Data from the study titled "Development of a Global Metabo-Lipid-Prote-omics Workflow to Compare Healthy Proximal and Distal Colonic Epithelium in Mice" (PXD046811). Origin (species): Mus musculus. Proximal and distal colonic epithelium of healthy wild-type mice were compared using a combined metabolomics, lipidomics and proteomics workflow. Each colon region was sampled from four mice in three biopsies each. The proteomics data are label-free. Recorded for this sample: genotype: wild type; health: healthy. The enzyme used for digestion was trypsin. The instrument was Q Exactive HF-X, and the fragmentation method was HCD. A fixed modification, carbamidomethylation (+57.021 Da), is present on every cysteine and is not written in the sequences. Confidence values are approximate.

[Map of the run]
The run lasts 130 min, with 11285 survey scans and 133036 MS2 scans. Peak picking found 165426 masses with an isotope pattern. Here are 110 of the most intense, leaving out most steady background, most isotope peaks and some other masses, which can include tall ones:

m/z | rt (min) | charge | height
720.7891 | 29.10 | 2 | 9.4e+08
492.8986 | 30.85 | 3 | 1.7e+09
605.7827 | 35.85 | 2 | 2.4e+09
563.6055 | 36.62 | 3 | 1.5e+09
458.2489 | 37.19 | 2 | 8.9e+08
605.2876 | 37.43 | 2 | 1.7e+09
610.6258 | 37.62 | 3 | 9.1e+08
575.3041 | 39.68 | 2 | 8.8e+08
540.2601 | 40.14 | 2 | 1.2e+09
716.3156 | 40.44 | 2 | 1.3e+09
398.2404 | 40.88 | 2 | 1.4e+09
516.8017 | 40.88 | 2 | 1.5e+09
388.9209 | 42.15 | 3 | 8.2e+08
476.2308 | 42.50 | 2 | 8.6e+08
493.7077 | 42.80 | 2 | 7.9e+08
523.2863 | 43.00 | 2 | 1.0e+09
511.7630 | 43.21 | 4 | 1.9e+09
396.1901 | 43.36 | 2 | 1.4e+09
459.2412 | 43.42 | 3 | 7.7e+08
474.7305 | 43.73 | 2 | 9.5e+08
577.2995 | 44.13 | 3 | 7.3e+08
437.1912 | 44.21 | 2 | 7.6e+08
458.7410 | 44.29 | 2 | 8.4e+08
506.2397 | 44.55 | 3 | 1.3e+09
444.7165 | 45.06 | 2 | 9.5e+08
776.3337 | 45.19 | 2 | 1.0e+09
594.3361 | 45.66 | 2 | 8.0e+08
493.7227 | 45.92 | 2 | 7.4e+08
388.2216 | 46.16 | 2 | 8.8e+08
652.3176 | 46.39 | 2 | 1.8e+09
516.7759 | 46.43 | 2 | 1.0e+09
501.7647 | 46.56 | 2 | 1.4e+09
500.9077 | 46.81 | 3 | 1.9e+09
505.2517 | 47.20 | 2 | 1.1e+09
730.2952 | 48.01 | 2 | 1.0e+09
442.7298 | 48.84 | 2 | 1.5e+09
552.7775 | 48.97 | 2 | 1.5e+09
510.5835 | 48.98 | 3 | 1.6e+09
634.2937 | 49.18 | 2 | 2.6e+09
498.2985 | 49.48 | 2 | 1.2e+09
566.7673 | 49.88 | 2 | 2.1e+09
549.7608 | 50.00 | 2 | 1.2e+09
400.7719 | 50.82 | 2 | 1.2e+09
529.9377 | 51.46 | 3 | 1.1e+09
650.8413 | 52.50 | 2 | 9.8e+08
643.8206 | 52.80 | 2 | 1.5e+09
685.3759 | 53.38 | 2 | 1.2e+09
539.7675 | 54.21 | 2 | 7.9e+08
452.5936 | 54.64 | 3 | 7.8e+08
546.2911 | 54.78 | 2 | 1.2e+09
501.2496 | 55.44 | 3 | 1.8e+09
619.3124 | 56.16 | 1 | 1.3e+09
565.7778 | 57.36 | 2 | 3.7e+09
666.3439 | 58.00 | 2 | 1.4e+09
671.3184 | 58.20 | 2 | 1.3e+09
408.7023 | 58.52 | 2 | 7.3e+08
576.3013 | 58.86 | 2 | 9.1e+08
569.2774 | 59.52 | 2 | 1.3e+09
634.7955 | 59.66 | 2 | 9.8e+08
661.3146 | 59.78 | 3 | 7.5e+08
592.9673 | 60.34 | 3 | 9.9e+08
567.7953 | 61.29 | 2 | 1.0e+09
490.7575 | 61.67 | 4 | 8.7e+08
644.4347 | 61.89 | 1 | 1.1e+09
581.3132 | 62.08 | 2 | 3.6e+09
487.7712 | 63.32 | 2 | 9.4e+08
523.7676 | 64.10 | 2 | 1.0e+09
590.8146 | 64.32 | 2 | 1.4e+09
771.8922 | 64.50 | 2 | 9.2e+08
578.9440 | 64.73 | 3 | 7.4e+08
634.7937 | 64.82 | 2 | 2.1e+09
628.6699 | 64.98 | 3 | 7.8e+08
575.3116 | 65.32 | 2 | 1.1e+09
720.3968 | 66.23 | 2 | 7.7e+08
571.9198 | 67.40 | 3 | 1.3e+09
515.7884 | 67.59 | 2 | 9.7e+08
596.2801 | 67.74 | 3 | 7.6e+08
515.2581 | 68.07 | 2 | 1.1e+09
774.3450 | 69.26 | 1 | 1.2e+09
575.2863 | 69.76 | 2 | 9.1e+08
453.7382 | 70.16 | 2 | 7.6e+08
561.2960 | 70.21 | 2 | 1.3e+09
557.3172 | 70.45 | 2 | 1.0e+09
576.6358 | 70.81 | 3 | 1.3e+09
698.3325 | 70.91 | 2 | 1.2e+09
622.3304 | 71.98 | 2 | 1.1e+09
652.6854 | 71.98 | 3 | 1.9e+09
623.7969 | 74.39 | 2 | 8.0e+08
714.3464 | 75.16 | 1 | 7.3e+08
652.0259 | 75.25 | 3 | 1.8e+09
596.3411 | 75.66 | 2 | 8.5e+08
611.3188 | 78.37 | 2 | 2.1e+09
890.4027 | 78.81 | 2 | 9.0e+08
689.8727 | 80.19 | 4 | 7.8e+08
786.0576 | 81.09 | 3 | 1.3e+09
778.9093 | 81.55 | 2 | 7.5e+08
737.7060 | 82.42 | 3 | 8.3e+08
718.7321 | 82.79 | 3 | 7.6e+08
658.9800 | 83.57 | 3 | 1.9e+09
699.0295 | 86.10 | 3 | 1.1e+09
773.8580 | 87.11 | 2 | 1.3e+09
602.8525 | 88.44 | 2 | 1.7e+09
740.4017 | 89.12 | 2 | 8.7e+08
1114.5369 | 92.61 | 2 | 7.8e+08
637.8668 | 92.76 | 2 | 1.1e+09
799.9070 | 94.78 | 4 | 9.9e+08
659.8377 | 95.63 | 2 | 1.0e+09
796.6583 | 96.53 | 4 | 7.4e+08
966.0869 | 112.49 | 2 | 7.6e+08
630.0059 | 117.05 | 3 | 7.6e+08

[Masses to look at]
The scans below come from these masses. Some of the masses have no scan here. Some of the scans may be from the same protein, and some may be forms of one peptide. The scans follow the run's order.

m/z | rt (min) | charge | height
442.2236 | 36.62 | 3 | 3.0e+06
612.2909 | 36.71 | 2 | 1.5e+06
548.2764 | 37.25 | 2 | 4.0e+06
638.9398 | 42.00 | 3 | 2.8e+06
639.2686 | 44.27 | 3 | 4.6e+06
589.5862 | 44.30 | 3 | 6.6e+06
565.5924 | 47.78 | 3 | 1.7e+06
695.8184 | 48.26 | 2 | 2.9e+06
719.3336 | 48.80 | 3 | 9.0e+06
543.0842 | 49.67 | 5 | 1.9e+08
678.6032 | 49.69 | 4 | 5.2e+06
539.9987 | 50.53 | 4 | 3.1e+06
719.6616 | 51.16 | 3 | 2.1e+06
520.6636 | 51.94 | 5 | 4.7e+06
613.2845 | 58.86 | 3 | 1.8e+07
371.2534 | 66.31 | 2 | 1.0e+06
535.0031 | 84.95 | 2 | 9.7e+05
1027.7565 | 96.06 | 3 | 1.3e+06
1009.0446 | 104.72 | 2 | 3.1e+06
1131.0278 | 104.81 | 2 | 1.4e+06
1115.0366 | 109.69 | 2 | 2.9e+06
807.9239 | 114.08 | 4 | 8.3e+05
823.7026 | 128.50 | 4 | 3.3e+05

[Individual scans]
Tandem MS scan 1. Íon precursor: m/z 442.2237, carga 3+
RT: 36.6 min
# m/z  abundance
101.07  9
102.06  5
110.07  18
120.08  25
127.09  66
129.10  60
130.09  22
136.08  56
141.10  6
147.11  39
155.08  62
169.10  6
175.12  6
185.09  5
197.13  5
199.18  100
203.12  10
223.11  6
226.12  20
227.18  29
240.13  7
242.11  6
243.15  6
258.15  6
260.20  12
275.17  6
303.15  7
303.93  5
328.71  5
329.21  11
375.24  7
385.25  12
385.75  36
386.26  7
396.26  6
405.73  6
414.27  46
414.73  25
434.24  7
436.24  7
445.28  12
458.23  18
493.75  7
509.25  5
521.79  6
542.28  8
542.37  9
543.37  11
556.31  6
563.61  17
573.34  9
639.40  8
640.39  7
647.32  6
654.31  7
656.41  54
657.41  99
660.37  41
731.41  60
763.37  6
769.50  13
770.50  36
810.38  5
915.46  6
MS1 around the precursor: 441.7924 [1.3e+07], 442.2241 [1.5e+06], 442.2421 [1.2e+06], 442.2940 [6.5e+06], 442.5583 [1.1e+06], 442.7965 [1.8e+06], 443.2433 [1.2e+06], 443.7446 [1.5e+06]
ID: GPSPAPLHQHHF
How sure: fairly high, 90%
Protein: LIM domain-containing protein 1 (Limd1, Q9QXD8)
Identified fragments:
immonium Q	101.07
immonium H	110.07
immonium F	120.08
a2	127.09
b2	155.08
b3	242.11
y2	303.15
y7(2+)	458.23
y8(2+)	493.75
y9(2+)	542.28
y7	915.46
Probably co-isolated: LLNKPGLK, charge 2, m/z 441.79; its peaks: y1 147.11, b2 227.18, y2 260.20, y4 414.27, y5 542.37, y6 656.41, y7 769.50

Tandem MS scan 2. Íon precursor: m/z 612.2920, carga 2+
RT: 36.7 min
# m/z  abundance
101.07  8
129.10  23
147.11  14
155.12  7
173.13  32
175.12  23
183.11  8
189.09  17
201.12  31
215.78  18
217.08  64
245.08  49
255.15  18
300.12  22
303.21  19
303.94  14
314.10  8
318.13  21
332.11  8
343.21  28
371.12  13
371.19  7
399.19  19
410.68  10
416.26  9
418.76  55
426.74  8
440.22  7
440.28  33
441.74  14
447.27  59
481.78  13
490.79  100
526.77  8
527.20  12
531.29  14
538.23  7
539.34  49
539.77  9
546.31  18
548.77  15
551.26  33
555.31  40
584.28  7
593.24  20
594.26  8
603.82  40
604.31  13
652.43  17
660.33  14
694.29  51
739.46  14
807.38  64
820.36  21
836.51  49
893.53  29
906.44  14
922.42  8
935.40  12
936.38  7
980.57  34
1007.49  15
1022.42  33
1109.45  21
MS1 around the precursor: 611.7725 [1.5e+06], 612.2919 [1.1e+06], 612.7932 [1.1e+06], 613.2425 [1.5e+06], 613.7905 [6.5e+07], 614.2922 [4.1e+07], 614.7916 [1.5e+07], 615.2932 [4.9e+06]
ID: SETVLTCSNGR
How sure: high, 99%
Protein: Integrin alpha-3 (Itga3, Q62470)
Identified fragments:
y1	175.12
a2	189.09
b2	217.08
b3-H2O	300.12
b3	318.13
b4-H2O	399.19
y5	593.24
y6	694.29
y7	807.38
y8	906.44
y9	1007.49
Probably co-isolated: LSSDCEDQIR, charge 2, m/z 611.77; its peaks: b2 201.12, y3 416.26, y4 531.29, y5 660.33, y6 820.36, y8 1022.42, y9 1109.45

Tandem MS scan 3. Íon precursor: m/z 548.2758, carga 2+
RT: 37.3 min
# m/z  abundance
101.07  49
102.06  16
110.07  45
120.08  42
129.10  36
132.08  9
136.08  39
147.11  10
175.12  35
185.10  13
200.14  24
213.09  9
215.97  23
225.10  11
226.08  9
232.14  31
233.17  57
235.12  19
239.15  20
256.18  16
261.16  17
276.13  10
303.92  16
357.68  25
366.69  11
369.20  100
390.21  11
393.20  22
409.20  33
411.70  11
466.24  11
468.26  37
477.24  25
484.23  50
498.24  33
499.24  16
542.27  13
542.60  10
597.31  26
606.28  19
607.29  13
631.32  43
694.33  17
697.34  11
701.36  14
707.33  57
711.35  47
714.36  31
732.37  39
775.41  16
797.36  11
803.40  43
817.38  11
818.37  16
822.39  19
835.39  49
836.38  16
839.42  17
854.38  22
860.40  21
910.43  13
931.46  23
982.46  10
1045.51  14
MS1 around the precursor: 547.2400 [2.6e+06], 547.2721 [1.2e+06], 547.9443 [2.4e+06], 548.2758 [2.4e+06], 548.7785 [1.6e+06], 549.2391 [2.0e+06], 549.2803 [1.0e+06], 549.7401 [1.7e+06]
ID: LFQTESSQR
How sure: high, 99%
Protein: Pre-B-cell leukemia transcription factor-interacting protein 1 (Pbxip1, Q3TVI8)
Identified fragments:
immonium Q	101.07
immonium E	102.06
immonium F	120.08
y1	175.12
a2	233.17
b2	261.16
y3	390.21
y7-H2O(2+)	409.20
y4	477.24
y5	606.28
y6	707.33
y7-H2O	817.38
y7-NH3	818.37
y7	835.39
y8	982.46
Probably co-isolated: VRPDYTAQNLDHGR, charge 3, m/z 547.94; its peaks: y2 232.14, b2 256.18, y3 369.20, b4 468.26, y4 484.23, y5 597.31, b5 631.32, y6 711.35, b6 732.37, b7 803.40, y7 839.42, b8 931.46, b9 1045.51

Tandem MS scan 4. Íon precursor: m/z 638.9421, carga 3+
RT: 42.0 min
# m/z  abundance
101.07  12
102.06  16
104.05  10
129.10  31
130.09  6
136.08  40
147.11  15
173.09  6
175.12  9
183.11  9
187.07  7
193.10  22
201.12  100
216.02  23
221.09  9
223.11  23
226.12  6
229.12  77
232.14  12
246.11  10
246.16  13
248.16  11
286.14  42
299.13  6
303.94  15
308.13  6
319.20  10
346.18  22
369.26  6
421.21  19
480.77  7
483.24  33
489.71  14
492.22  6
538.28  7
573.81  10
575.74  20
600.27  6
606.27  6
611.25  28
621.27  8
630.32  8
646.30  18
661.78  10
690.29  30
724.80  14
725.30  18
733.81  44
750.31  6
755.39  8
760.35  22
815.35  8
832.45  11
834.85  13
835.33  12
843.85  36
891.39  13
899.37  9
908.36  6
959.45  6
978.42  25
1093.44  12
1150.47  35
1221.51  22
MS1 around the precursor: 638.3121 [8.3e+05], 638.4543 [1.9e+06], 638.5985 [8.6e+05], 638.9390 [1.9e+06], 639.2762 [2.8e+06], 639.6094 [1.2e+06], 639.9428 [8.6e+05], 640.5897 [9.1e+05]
ID: VEGYSGTAGDSMNYHNGR
How sure: high, 99%
Protein: Tenascin (Tnc, Q80YX1)
Identified fragments:
immonium E	102.06
immonium M	104.05
immonium Y	136.08
internal-TA	173.09
y1	175.12
internal-EG	187.07
internal-GY-CO	193.10
a2	201.12
internal-GY	221.09
b2	229.12
y2	232.14
internal-SGT	246.11
b3	286.14
internal-GYS	308.13
y3	346.18
y4	483.24
y8(2+)	489.71
y10(2+)	575.74
y11(2+)	611.25
y5	646.30
y12(2+)	661.78
y13(2+)	690.29
y14-H2O(2+)	724.80
y14-NH3(2+)	725.30
y14(2+)	733.81
y6	760.35
y15(2+)	815.35
y16-H2O(2+)	834.85
y16-NH3(2+)	835.33
y16(2+)	843.85
y7	891.39
y17-H2O(2+)	899.37
y17(2+)	908.36
y8	978.42
y9	1093.44
y10	1150.47
y11	1221.51

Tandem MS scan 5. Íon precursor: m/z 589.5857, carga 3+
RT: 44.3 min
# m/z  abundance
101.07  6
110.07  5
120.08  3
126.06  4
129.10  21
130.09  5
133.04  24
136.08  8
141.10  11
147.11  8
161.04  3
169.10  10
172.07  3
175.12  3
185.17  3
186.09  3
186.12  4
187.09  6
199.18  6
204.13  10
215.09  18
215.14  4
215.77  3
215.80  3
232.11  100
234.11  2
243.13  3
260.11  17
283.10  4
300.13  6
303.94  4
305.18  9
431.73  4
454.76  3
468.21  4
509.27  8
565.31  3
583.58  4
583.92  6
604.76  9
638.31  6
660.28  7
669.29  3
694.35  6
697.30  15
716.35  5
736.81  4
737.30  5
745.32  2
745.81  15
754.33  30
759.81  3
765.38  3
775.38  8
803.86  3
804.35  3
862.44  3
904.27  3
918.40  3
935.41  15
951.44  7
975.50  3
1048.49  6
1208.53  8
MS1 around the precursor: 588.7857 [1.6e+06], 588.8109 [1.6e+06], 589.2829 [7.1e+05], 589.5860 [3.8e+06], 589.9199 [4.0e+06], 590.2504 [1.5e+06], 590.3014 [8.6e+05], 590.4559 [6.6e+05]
ID: CVNGQCICHEGFTGK
How sure: high, 99%
Protein: Tenascin (Tnc, Q80YX1)
Identified fragments:
immonium Q	101.07
immonium H	110.07
immonium F	120.08
y1-H2O	129.10
y1-NH3	130.09
a1	133.04
y1	147.11
internal-NG	172.07
internal-GQ	186.09
y2-H2O	186.12
y2	204.13
a2	232.11
b2	260.11
internal-NGQ	300.13
y3	305.18
y8(2+)	468.21
y5	509.27
p-H2O(3+)	583.58
p-NH3(3+)	583.92
y10(2+)	604.76
y6	638.31
y11-NH3(2+)	660.28
y12(2+)	697.30
y13-H2O(2+)	745.32
y13-NH3(2+)	745.81
y13(2+)	754.33
y7	775.38
y14(2+)	803.86
y14(2+) M+1	804.35
y8	935.41
y9	1048.49
y10	1208.53

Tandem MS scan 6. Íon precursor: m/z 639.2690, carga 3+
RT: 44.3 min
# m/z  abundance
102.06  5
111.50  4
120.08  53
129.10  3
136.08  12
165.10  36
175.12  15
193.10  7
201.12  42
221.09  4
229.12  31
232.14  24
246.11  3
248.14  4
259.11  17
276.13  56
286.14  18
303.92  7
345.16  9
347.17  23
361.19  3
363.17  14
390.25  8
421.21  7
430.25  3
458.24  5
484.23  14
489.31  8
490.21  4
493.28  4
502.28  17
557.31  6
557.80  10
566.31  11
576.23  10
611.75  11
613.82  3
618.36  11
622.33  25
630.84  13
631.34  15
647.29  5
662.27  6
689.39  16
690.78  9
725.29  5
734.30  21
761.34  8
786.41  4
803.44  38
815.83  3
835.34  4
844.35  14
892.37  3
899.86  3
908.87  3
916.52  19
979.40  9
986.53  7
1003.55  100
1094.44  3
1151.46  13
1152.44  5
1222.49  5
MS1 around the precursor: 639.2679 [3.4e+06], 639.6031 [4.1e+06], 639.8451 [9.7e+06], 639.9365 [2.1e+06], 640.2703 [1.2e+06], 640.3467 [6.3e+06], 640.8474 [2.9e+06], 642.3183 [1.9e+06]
Relative to scan 4, the neutral mass is about 0.98 Da heavier. Recurring here: that scan's b2, b3, y1 and y2. Moved by the same mass: that scan's y3 to 347.17, y4 to 484.23, y5 to 647.29, y6 to 761.34, y7 to 892.37.
ID: VEGYSGTAGDSMNYHN(+0.98)GR
How sure: high, 99%
Protein: Tenascin (Tnc, Q80YX1)
Identified fragments:
immonium E	102.06
immonium Y	136.08
y1	175.12
a2	201.12
b2	229.12
y2	232.14
internal-SGT	246.11
b3	286.14
y3	347.17
y4	484.23
y8(2+)	490.21
y10(2+)	576.23
y11(2+)	611.75
y5	647.29
y12(2+)	662.27
y13(2+)	690.78
y14-H2O(2+)	725.29
y14(2+)	734.30
y6	761.34
y15(2+)	815.83
y16-H2O(2+)	835.34
y16(2+)	844.35
y7	892.37
y17-H2O(2+)	899.86
y17(2+)	908.87
y8	979.40
y9	1094.44
y10	1151.46
y11	1222.49

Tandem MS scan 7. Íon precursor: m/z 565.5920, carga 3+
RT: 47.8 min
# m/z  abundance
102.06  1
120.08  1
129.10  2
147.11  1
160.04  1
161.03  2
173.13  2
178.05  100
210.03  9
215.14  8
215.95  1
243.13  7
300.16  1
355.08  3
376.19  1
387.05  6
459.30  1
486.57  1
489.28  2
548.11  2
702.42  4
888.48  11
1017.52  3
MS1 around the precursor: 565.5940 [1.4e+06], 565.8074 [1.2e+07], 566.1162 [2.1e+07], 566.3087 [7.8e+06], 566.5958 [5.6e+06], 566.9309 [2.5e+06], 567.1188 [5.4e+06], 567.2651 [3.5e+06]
ID: EGADDKMTSGDVLSNR
How sure: low, 60%
Protein: Golgi-resident adenosine 3',5'-bisphosphate 3'-phosphatase (Bpnt2, Q80V26), if the peptide is right
Identified fragments:
a1	102.06
y3	376.19
y4	489.28

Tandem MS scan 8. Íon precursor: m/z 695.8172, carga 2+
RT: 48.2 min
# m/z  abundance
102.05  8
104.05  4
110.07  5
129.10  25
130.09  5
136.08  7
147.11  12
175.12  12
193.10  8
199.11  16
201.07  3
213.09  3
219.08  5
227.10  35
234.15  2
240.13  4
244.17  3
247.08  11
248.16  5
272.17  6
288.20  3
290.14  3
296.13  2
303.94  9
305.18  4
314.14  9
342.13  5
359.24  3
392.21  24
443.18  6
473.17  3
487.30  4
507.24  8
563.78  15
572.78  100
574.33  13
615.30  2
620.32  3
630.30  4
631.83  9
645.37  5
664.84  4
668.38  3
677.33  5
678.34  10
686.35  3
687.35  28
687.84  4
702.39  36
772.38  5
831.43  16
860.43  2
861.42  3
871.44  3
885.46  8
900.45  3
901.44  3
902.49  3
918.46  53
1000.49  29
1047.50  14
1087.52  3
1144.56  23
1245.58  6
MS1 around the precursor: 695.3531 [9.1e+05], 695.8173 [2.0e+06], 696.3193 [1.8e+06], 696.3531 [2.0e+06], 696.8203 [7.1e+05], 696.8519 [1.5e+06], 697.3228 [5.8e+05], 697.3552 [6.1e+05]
ID: MDPESEGASQALR
How sure: high, 99%
Protein: Pre-B-cell leukemia transcription factor-interacting protein 1 (Pbxip1, Q3TVI8)
Identified fragments:
immonium E	102.05
immonium M	104.05
y1	175.12
internal-PE-CO	199.11
internal-DP	213.09
a2	219.08
internal-PE	227.10
b2	247.08
y2	288.20
internal-PES-H2O	296.13
internal-PES	314.14
internal-DPE	342.13
y3	359.24
internal-PESE	443.18
b4	473.17
y4	487.30
y11-H2O(2+)	563.78
y11(2+)	572.78
y5	574.33
y12(2+)	630.30
y6	645.37
y7	702.39
y8	831.43
y9-H2O	900.45
y9-NH3	901.44
y9	918.46
y10	1047.50
y11	1144.56
Probably co-isolated: ERVCNLIDSGTK, charge 2, m/z 696.35; its peaks: y1 147.11, y2 248.16, y3 305.18, y4 392.21, y5 507.24, b6 772.38, b7 885.46, b8 1000.49, b9 1087.52, b11 1245.58

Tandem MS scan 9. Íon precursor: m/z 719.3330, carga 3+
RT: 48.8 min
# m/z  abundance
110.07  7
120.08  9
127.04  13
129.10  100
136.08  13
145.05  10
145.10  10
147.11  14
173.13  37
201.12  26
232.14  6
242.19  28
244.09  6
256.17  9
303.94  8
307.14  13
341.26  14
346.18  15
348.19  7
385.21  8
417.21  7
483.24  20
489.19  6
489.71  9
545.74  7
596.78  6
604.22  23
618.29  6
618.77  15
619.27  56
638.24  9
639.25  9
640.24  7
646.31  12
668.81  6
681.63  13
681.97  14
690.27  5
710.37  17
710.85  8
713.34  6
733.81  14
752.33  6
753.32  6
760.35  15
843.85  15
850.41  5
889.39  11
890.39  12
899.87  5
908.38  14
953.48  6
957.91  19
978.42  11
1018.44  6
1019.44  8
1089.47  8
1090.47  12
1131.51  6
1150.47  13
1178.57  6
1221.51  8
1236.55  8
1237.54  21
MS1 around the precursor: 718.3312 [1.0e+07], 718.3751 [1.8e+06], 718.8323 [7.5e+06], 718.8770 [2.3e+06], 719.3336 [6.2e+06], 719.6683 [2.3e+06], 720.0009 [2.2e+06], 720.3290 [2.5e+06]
Against scan 4, this peptide measures about 241.17 Da heavier. Shared peaks include scan 4's y6, y8, y8(2+), y10, y11, y14(2+), y16(2+) and y17(2+).
ID: LKVEGYSGTAGDSMNYHNGR
How sure: high, 99%
Protein: Tenascin (Tnc, Q80YX1)
Identified fragments:
immonium H	110.07
immonium Y	136.08
y2	232.14
b2	242.19
internal-AGD	244.09
b3	341.26
y3	346.18
y4	483.24
y8(2+)	489.71
y5	646.31
y14(2+)	733.81
y6	760.35
y16(2+)	843.85
y17(2+)	908.38
y18(2+)	957.91
y8	978.42
y10	1150.47
b12	1178.57
y11	1221.51

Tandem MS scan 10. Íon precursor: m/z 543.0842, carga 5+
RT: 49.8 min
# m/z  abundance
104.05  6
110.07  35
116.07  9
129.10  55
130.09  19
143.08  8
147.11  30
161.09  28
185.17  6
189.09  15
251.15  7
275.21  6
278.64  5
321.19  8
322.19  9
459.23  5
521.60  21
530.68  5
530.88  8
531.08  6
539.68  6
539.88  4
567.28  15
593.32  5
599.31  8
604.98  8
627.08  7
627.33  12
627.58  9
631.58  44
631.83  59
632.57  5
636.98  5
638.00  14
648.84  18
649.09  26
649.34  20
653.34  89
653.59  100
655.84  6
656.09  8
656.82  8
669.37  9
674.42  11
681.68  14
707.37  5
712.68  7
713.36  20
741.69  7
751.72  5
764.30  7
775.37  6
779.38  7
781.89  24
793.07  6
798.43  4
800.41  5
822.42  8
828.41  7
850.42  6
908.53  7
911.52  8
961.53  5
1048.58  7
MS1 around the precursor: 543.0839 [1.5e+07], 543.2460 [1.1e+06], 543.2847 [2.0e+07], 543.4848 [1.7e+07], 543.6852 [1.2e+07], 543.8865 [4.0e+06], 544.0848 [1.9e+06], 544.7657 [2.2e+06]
ID: TSNRPLMVIHHLDECPHSQALKK
How sure: high, 99%
Protein: Anterior gradient protein 2 homolog (Agr2, O88312)
Identified fragments:
immonium M	104.05
immonium H	110.07
y1-H2O	129.10
y1-NH3	130.09
y1	147.11
a2	161.09
b2	189.09
y2	275.21
b5(2+)	278.64
b4	459.23
y13(3+)	521.60
p-NH3(5+)	539.68
p-NH3(5+) M+1	539.88
y14(3+)	567.28
y10(2+)	599.31
y15(3+)	604.98
y16(3+)	638.00
y11(2+)	656.82
b6	669.37
y6	674.42
y17(3+)	681.68
y12(2+)	713.36
y19(3+)	751.72
b20(3+)	775.37
y13(2+)	781.89
b7	800.41
b14(2+)	822.42
y14(2+)	850.42
y8	908.53

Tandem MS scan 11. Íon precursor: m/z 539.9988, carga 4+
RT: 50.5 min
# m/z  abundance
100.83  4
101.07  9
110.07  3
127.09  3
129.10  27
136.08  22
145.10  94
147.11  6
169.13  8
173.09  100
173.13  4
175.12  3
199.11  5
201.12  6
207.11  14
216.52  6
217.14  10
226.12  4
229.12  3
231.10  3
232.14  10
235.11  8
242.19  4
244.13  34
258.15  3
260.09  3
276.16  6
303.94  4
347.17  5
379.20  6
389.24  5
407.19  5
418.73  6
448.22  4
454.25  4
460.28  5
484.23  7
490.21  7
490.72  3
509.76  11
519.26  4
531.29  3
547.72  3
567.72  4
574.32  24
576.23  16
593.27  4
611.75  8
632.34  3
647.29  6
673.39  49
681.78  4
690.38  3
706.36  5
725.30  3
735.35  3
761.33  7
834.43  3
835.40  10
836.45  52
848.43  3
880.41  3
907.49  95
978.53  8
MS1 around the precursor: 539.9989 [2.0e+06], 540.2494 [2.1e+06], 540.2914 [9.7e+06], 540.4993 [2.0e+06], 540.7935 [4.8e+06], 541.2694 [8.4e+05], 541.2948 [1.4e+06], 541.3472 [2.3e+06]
Against scan 9, the neutral mass is about 0.99 Da heavier. The peaks in common include scan 9's b2 and y2. Shifted by that mass, divided by the ion's charge: that scan's y3 to 347.17, y4 to 484.23, y5 to 647.29, y6 to 761.33, y8(2+) to 490.21.
ID: LKVEGYSGTAGDSMNYHN(+0.98)GR
How sure: fairly high, 90%
Protein: Tenascin (Tnc, Q80YX1)
Identified fragments:
immonium H	110.07
immonium Y	136.08
y1	175.12
y2	232.14
b2	242.19
y3	347.17
y4	484.23
y8(2+)	490.21
y9(2+)	547.72
y10-NH3(2+)	567.72
y10(2+)	576.23
y11(2+)	611.75
y5	647.29
y13-H2O(2+)	681.78
b6	690.38
y14-H2O(2+)	725.30
y6	761.33
b8	834.43

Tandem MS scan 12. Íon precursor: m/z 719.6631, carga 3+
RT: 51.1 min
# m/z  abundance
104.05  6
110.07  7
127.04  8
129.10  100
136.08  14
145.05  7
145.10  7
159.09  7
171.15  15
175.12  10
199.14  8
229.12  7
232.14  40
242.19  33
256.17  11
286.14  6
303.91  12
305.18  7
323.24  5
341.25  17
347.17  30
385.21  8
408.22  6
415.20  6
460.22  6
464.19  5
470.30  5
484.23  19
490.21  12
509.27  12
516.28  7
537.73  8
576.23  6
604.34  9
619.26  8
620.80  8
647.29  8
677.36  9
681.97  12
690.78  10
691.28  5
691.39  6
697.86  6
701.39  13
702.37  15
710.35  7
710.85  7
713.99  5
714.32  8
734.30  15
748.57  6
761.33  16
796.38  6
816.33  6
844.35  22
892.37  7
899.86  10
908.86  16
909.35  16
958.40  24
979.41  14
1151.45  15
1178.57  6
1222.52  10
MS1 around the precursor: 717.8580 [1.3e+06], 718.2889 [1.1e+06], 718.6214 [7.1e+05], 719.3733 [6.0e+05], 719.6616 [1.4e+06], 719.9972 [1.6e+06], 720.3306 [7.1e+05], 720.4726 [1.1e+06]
Same neutral mass as scan 11, in a different charge state. The peaks in common include scan 11's y1, y2, y3, y4, y5, y6, y8(2+) and y10(2+).
ID: LKVEGYSGTAGDSMNYHN(+0.98)GR
How sure: high, 99%
Protein: Tenascin (Tnc, Q80YX1)
Identified fragments:
immonium M	104.05
immonium H	110.07
immonium Y	136.08
y1	175.12
internal-VE	229.12
y2	232.14
b2	242.19
internal-VEG	286.14
b3-H2O	323.24
b3	341.25
y3	347.17
b4	470.30
y4	484.23
y8(2+)	490.21
y10(2+)	576.23
y5	647.29
y19(3+)	681.97
y13(2+)	690.78
p-NH3(3+)	713.99
p-NH3(3+) M+1	714.32
y14(2+)	734.30
y6	761.33
y16(2+)	844.35
y7	892.37
y17-H2O(2+)	899.86
y17(2+)	908.86
y18(2+)	958.40
y8	979.41
y10	1151.45
b12	1178.57

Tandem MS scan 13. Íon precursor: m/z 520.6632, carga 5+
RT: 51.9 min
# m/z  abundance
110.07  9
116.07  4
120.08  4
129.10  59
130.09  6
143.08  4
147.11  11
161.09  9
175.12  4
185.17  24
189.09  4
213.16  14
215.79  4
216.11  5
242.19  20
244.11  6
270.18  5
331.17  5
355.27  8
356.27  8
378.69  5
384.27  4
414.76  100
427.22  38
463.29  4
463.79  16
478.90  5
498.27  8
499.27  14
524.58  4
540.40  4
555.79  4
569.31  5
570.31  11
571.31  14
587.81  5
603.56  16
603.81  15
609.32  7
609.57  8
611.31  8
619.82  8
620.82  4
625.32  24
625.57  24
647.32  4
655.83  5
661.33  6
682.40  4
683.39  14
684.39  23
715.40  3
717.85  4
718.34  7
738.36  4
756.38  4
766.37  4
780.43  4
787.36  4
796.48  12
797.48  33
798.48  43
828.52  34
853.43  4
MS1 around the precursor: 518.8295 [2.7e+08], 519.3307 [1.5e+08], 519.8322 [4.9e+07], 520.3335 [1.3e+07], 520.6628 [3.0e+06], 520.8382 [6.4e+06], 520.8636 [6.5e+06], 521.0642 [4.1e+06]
ID: TSNRPLM(+15.99)VIHHLDECPHSQALK
How sure: fairly high, 90%
Protein: Anterior gradient protein 2 homolog (Agr2, O88312)
Identified fragments:
immonium H	110.07
y1-H2O	129.10
y1-NH3	130.09
y1	147.11
a2	161.09
b2	189.09
y2-H2O	242.19
y12(3+)	478.90
y13(3+)	524.58
y6	683.39
y12(2+)	717.85
y7	780.43

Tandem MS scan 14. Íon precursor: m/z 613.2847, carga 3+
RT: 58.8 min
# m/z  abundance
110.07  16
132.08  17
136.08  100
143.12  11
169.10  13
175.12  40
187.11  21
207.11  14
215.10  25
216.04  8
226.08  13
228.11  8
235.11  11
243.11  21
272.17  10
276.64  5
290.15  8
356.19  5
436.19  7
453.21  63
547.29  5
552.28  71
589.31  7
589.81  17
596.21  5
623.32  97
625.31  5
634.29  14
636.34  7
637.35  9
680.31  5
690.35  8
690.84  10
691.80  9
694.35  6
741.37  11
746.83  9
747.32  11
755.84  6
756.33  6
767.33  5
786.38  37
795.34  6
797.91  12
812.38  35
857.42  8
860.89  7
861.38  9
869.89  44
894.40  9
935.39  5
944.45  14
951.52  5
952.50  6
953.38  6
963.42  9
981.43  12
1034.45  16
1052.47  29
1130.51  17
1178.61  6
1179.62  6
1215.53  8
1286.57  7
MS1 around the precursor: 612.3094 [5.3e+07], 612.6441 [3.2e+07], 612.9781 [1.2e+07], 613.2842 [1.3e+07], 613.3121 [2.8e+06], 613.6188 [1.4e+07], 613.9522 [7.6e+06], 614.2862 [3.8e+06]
ID: VDLQDHGESAYAVYDR
How sure: high, 99%
Protein: Tenascin (Tnc, Q80YX1)
Identified fragments:
immonium H	110.07
immonium Y	136.08
y1	175.12
a2	187.11
internal-AY-CO	207.11
b2	215.10
internal-AY	235.11
y4(2+)	276.64
y2	290.15
y3-NH3	436.19
y3	453.21
y4	552.28
y5	623.32
y11(2+)	634.29
y12(2+)	691.80
y13-H2O(2+)	746.83
y13-NH3(2+)	747.32
y13(2+)	755.84
y6	786.38
y14(2+)	812.38
y7	857.42
y15-H2O(2+)	860.89
y15-NH3(2+)	861.38
y15(2+)	869.89
b8	894.40
y8	944.45
b9-H2O	963.42
b9	981.43
b10-H2O	1034.45
b10	1052.47
y10	1130.51
b11	1215.53
b12	1286.57

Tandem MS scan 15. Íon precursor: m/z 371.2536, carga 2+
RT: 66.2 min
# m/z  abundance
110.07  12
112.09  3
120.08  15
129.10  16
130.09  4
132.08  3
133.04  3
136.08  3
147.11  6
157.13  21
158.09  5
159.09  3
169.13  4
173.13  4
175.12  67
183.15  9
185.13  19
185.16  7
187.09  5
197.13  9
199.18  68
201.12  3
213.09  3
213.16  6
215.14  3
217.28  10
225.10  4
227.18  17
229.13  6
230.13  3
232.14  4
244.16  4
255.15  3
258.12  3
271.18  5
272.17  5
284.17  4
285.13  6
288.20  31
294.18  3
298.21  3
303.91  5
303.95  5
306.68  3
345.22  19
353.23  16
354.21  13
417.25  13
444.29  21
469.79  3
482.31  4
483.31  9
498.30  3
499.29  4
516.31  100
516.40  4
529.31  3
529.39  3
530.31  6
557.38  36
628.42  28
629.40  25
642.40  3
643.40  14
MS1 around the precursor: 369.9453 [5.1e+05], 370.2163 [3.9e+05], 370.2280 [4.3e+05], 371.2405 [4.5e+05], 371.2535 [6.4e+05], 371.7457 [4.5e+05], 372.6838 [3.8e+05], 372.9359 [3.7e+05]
ID: IAIVLGR
How sure: high, 99%
Protein: Acyl-CoA dehydrogenase family member 11 (Acad11, Q80XL6) (or a close relative)
Identified fragments:
immonium R-NH3	112.09
a2	157.13
y1-NH3	158.09
y1	175.12
b2	185.13
y2	232.14
b3	298.21
y3	345.22
y4	444.29
y5	557.38
y6	628.42

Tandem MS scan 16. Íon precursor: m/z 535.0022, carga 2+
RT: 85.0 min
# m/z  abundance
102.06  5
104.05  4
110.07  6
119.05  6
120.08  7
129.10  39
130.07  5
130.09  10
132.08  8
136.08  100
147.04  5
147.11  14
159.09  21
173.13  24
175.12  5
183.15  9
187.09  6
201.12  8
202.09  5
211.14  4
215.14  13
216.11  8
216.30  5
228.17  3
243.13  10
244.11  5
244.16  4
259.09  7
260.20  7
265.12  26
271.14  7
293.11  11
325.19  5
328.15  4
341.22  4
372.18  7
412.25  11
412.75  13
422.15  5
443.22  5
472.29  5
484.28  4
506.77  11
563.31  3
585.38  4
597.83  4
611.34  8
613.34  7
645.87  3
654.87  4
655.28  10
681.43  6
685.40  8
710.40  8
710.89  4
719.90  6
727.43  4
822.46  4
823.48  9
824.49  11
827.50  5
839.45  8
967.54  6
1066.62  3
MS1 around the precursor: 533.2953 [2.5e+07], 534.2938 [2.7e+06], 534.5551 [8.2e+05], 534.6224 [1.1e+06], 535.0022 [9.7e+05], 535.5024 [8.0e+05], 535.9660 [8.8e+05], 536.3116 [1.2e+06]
ID: unassigned

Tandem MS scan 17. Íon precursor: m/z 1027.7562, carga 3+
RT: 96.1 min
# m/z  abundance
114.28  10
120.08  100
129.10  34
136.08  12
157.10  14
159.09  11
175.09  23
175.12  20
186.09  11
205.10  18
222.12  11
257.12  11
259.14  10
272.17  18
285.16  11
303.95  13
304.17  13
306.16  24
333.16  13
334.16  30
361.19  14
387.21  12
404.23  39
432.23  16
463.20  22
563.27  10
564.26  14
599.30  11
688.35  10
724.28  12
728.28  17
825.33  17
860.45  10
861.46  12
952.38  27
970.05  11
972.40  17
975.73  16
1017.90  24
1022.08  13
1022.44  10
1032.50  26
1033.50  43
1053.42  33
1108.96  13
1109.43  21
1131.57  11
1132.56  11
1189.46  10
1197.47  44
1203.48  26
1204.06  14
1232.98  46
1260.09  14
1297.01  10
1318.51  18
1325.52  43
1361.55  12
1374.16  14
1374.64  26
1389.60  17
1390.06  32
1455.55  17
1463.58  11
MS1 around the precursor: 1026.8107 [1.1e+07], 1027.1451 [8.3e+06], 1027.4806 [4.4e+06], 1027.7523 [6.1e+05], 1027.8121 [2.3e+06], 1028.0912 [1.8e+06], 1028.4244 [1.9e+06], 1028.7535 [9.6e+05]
ID: GVFGAGQACQAMGDLYHDACFTCAACSR
How sure: high, 99%
Protein: LIM domain-containing protein 1 (Limd1, Q9QXD8)
Identified fragments:
immonium F	120.08
a2	129.10
immonium Y	136.08
b2	157.10
y1	175.12
internal-GQ	186.09
internal-FG	205.10
internal-AGQ	257.12
b3	304.17
internal-FGAG	333.16
b4	361.19
a5	404.23
b5	432.23
y5	564.26
b7-H2O	599.30
b8	688.35
y6	724.28
y12(2+)	728.28
y7	825.33
y16(2+)	952.38
y8	972.40
y26(3+)	975.73
y17(2+)	1017.90
p-NH3(3+)	1022.08
y18(2+)	1053.42
y19-NH3(2+)	1108.96
y20(2+)	1197.47
y10	1203.48
y21(2+)	1232.98
y22(2+)	1297.01
y11	1318.51
y23(2+)	1325.52
y12	1455.55

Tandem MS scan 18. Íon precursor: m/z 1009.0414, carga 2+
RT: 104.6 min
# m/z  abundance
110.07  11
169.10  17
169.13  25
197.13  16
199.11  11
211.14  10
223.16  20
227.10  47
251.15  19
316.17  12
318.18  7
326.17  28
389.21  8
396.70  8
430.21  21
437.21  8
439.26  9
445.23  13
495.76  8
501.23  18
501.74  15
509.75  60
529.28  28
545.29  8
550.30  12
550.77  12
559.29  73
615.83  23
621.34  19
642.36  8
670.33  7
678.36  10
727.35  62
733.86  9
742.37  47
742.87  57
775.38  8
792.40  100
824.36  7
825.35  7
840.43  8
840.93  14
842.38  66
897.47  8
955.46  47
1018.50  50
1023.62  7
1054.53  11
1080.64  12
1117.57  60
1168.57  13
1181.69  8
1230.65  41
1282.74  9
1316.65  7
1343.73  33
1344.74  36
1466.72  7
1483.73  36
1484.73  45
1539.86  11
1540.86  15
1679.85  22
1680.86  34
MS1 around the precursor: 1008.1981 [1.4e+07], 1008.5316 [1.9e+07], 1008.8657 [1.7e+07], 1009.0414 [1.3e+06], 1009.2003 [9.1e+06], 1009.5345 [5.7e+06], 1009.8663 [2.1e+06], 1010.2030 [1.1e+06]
ID: no reliable match

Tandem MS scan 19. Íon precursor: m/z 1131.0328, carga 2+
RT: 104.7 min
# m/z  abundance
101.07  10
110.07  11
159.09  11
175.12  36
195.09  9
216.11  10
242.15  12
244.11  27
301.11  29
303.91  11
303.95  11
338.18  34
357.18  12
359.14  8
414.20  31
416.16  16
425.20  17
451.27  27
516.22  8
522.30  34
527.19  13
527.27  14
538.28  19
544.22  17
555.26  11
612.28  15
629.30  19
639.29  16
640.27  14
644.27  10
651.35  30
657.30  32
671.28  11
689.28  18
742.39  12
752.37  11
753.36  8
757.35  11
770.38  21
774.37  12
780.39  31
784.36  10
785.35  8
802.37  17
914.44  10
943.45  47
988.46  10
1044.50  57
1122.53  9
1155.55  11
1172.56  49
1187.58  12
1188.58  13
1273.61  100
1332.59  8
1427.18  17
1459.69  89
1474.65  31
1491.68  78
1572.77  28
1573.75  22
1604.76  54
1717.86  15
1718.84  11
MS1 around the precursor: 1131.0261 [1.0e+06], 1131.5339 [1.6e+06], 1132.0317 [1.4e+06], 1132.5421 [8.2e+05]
ID: GWGDQLIW(+31.99)TQTYEEALYR
How sure: fairly high, 90%
Protein: Anterior gradient protein 2 homolog (Agr2, O88312)
Identified fragments:
immonium Q	101.07
immonium W	159.09
y1	175.12
a2	216.11
internal-QL	242.15
b2	244.11
internal-GDQ	301.11
y2	338.18
internal-DQL	357.18
internal-WGD	359.14
internal-GDQL	414.20
b4	416.16
y3	451.27
a5	516.22
y4	522.30
b5-NH3	527.19
b5	544.22
a6	629.30
b6-H2O	639.29
b6-NH3	640.27
y5	651.35
b6	657.30
a7	742.39
b7-H2O	752.37
b7-NH3	753.36
b7	770.38
y6	780.39
y14-H2O(2+)	914.44
y7	943.45
b8	988.46
y8	1044.50
y9	1172.56
y10	1273.61
y11-NH3	1474.65
y11	1491.68
y12	1604.76
y13	1717.86

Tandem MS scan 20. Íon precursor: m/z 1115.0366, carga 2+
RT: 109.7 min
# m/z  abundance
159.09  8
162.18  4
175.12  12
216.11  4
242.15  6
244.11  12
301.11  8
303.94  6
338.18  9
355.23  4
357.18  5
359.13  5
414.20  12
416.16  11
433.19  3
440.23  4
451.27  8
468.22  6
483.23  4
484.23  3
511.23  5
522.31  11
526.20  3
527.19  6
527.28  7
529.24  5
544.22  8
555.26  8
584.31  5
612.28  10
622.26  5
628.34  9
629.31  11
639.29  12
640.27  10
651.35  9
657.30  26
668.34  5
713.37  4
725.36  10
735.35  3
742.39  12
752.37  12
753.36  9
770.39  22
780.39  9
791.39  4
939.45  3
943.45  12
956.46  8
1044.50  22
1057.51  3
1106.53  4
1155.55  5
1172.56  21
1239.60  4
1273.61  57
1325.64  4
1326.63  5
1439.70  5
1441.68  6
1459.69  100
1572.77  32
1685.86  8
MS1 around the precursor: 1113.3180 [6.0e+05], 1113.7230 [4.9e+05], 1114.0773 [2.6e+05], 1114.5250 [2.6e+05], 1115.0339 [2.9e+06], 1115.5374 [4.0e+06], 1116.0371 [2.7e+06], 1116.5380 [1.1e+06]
Against scan 19, the neutral mass is about 31.99 Da lighter. Shared peaks include that scan's y3, y4, y5, y6, y7, y8, y9 and y10. Shifted by that mass: scan 19's b8 to 956.46, y11 to 1459.69, y12 to 1572.77, y13 to 1685.86.
ID: GWGDQLIWTQTYEEALYR
How sure: high, 99%
Protein: Anterior gradient protein 2 homolog (Agr2, O88312)
Identified fragments:
immonium W	159.09
y1	175.12
a2	216.11
internal-QL	242.15
b2	244.11
internal-GDQ	301.11
y2	338.18
internal-QLI	355.23
internal-DQL	357.18
internal-WGD	359.13
internal-GDQL	414.20
b4	416.16
y3	451.27
y4	522.31
b5-H2O	526.20
b5-NH3	527.19
b5	544.22
a6	629.31
b6-H2O	639.29
b6-NH3	640.27
y5	651.35
b6	657.30
a7	742.39
b7-H2O	752.37
b7-NH3	753.36
b7	770.39
y6	780.39
b8-NH3	939.45
y7	943.45
b8	956.46
y8	1044.50
b9	1057.51
p-NH3(2+)	1106.53
y9	1172.56
y10	1273.61
y11-H2O	1441.68
y11	1459.69
y12	1572.77
y13	1685.86

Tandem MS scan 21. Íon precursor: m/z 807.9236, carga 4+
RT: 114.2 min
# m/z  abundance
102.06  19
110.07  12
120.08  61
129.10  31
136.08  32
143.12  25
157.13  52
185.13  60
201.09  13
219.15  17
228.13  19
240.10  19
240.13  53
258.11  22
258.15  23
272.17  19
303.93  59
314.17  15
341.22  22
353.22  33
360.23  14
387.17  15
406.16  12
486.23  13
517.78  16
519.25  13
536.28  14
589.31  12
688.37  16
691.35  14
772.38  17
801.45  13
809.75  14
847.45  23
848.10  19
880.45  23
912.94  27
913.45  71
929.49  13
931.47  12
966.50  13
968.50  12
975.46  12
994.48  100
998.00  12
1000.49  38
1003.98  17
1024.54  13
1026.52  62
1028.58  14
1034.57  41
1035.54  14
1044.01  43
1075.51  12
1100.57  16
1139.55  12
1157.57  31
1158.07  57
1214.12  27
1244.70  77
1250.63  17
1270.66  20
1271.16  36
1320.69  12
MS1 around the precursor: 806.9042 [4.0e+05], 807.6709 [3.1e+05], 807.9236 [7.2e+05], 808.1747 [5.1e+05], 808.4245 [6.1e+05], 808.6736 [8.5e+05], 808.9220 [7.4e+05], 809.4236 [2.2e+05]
ID: no peptide assigned

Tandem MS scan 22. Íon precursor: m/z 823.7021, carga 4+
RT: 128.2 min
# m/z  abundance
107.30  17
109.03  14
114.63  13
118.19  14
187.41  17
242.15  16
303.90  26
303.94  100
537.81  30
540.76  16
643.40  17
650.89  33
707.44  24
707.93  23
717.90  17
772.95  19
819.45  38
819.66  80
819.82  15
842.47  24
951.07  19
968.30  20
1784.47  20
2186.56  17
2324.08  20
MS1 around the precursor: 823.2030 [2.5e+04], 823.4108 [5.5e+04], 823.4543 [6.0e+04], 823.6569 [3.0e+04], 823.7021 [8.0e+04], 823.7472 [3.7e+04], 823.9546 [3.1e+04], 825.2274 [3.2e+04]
ID: unassigned

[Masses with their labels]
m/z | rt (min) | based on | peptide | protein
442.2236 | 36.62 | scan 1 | GPSPAPLHQHHF | Limd1
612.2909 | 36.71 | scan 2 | SETVLTCSNGR | Itga3
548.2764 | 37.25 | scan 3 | LFQTESSQR | Pbxip1
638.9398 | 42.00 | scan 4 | VEGYSGTAGDSMNYHNGR | Tnc
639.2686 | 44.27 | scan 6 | VEGYSGTAGDSMNYHN(+0.98)GR | Tnc
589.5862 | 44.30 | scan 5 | CVNGQCICHEGFTGK | Tnc
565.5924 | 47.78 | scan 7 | EGADDKMTSGDVLSNR (uncertain) | Bpnt2, if the peptide is right
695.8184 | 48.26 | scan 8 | MDPESEGASQALR | Pbxip1
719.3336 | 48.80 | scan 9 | LKVEGYSGTAGDSMNYHNGR | Tnc
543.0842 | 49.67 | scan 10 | TSNRPLMVIHHLDECPHSQALKK | Agr2
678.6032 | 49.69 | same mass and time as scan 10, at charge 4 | TSNRPLMVIHHLDECPHSQALKK | Agr2
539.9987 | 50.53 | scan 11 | LKVEGYSGTAGDSMNYHN(+0.98)GR | Tnc
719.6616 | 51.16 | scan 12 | LKVEGYSGTAGDSMNYHN(+0.98)GR | Tnc
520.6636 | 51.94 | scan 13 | TSNRPLM(+15.99)VIHHLDECPHSQALK | Agr2
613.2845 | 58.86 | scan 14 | VDLQDHGESAYAVYDR | Tnc
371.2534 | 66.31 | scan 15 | IAIVLGR | Acad11 (or a close relative)
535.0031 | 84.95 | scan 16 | unknown | -
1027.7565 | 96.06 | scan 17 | GVFGAGQACQAMGDLYHDACFTCAACSR | Limd1
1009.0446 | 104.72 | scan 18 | unknown | -
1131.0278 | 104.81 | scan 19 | GWGDQLIW(+31.99)TQTYEEALYR | Agr2
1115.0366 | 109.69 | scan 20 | GWGDQLIWTQTYEEALYR | Agr2
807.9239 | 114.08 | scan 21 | unknown | -
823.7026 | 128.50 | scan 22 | unknown | -

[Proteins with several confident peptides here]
- Scans 1 and 17: 2 peptides of LIM domain-containing protein 1 (Limd1, Q9QXD8). These scans cover residues 470-497 and 657-668 of its 668 residues.
- Scans 3 and 8: 2 peptides of Pre-B-cell leukemia transcription factor-interacting protein 1 (Pbxip1, Q3TVI8). These scans cover residues 30-42 and 62-70 of its 727 residues.
- Scans 4, 5, 6, 9, 11, 12 and 14: 4 peptides of Tenascin (Tnc, Q80YX1). These scans cover residues 542-556, 1983-1998 and 2010-2029 of its 2110 residues.
- Scans 10, 13, 19 and 20: 3 peptides of Anterior gradient protein 2 homolog (Agr2, O88312). These scans cover residues 47-64 and 67-89 of its 175 residues.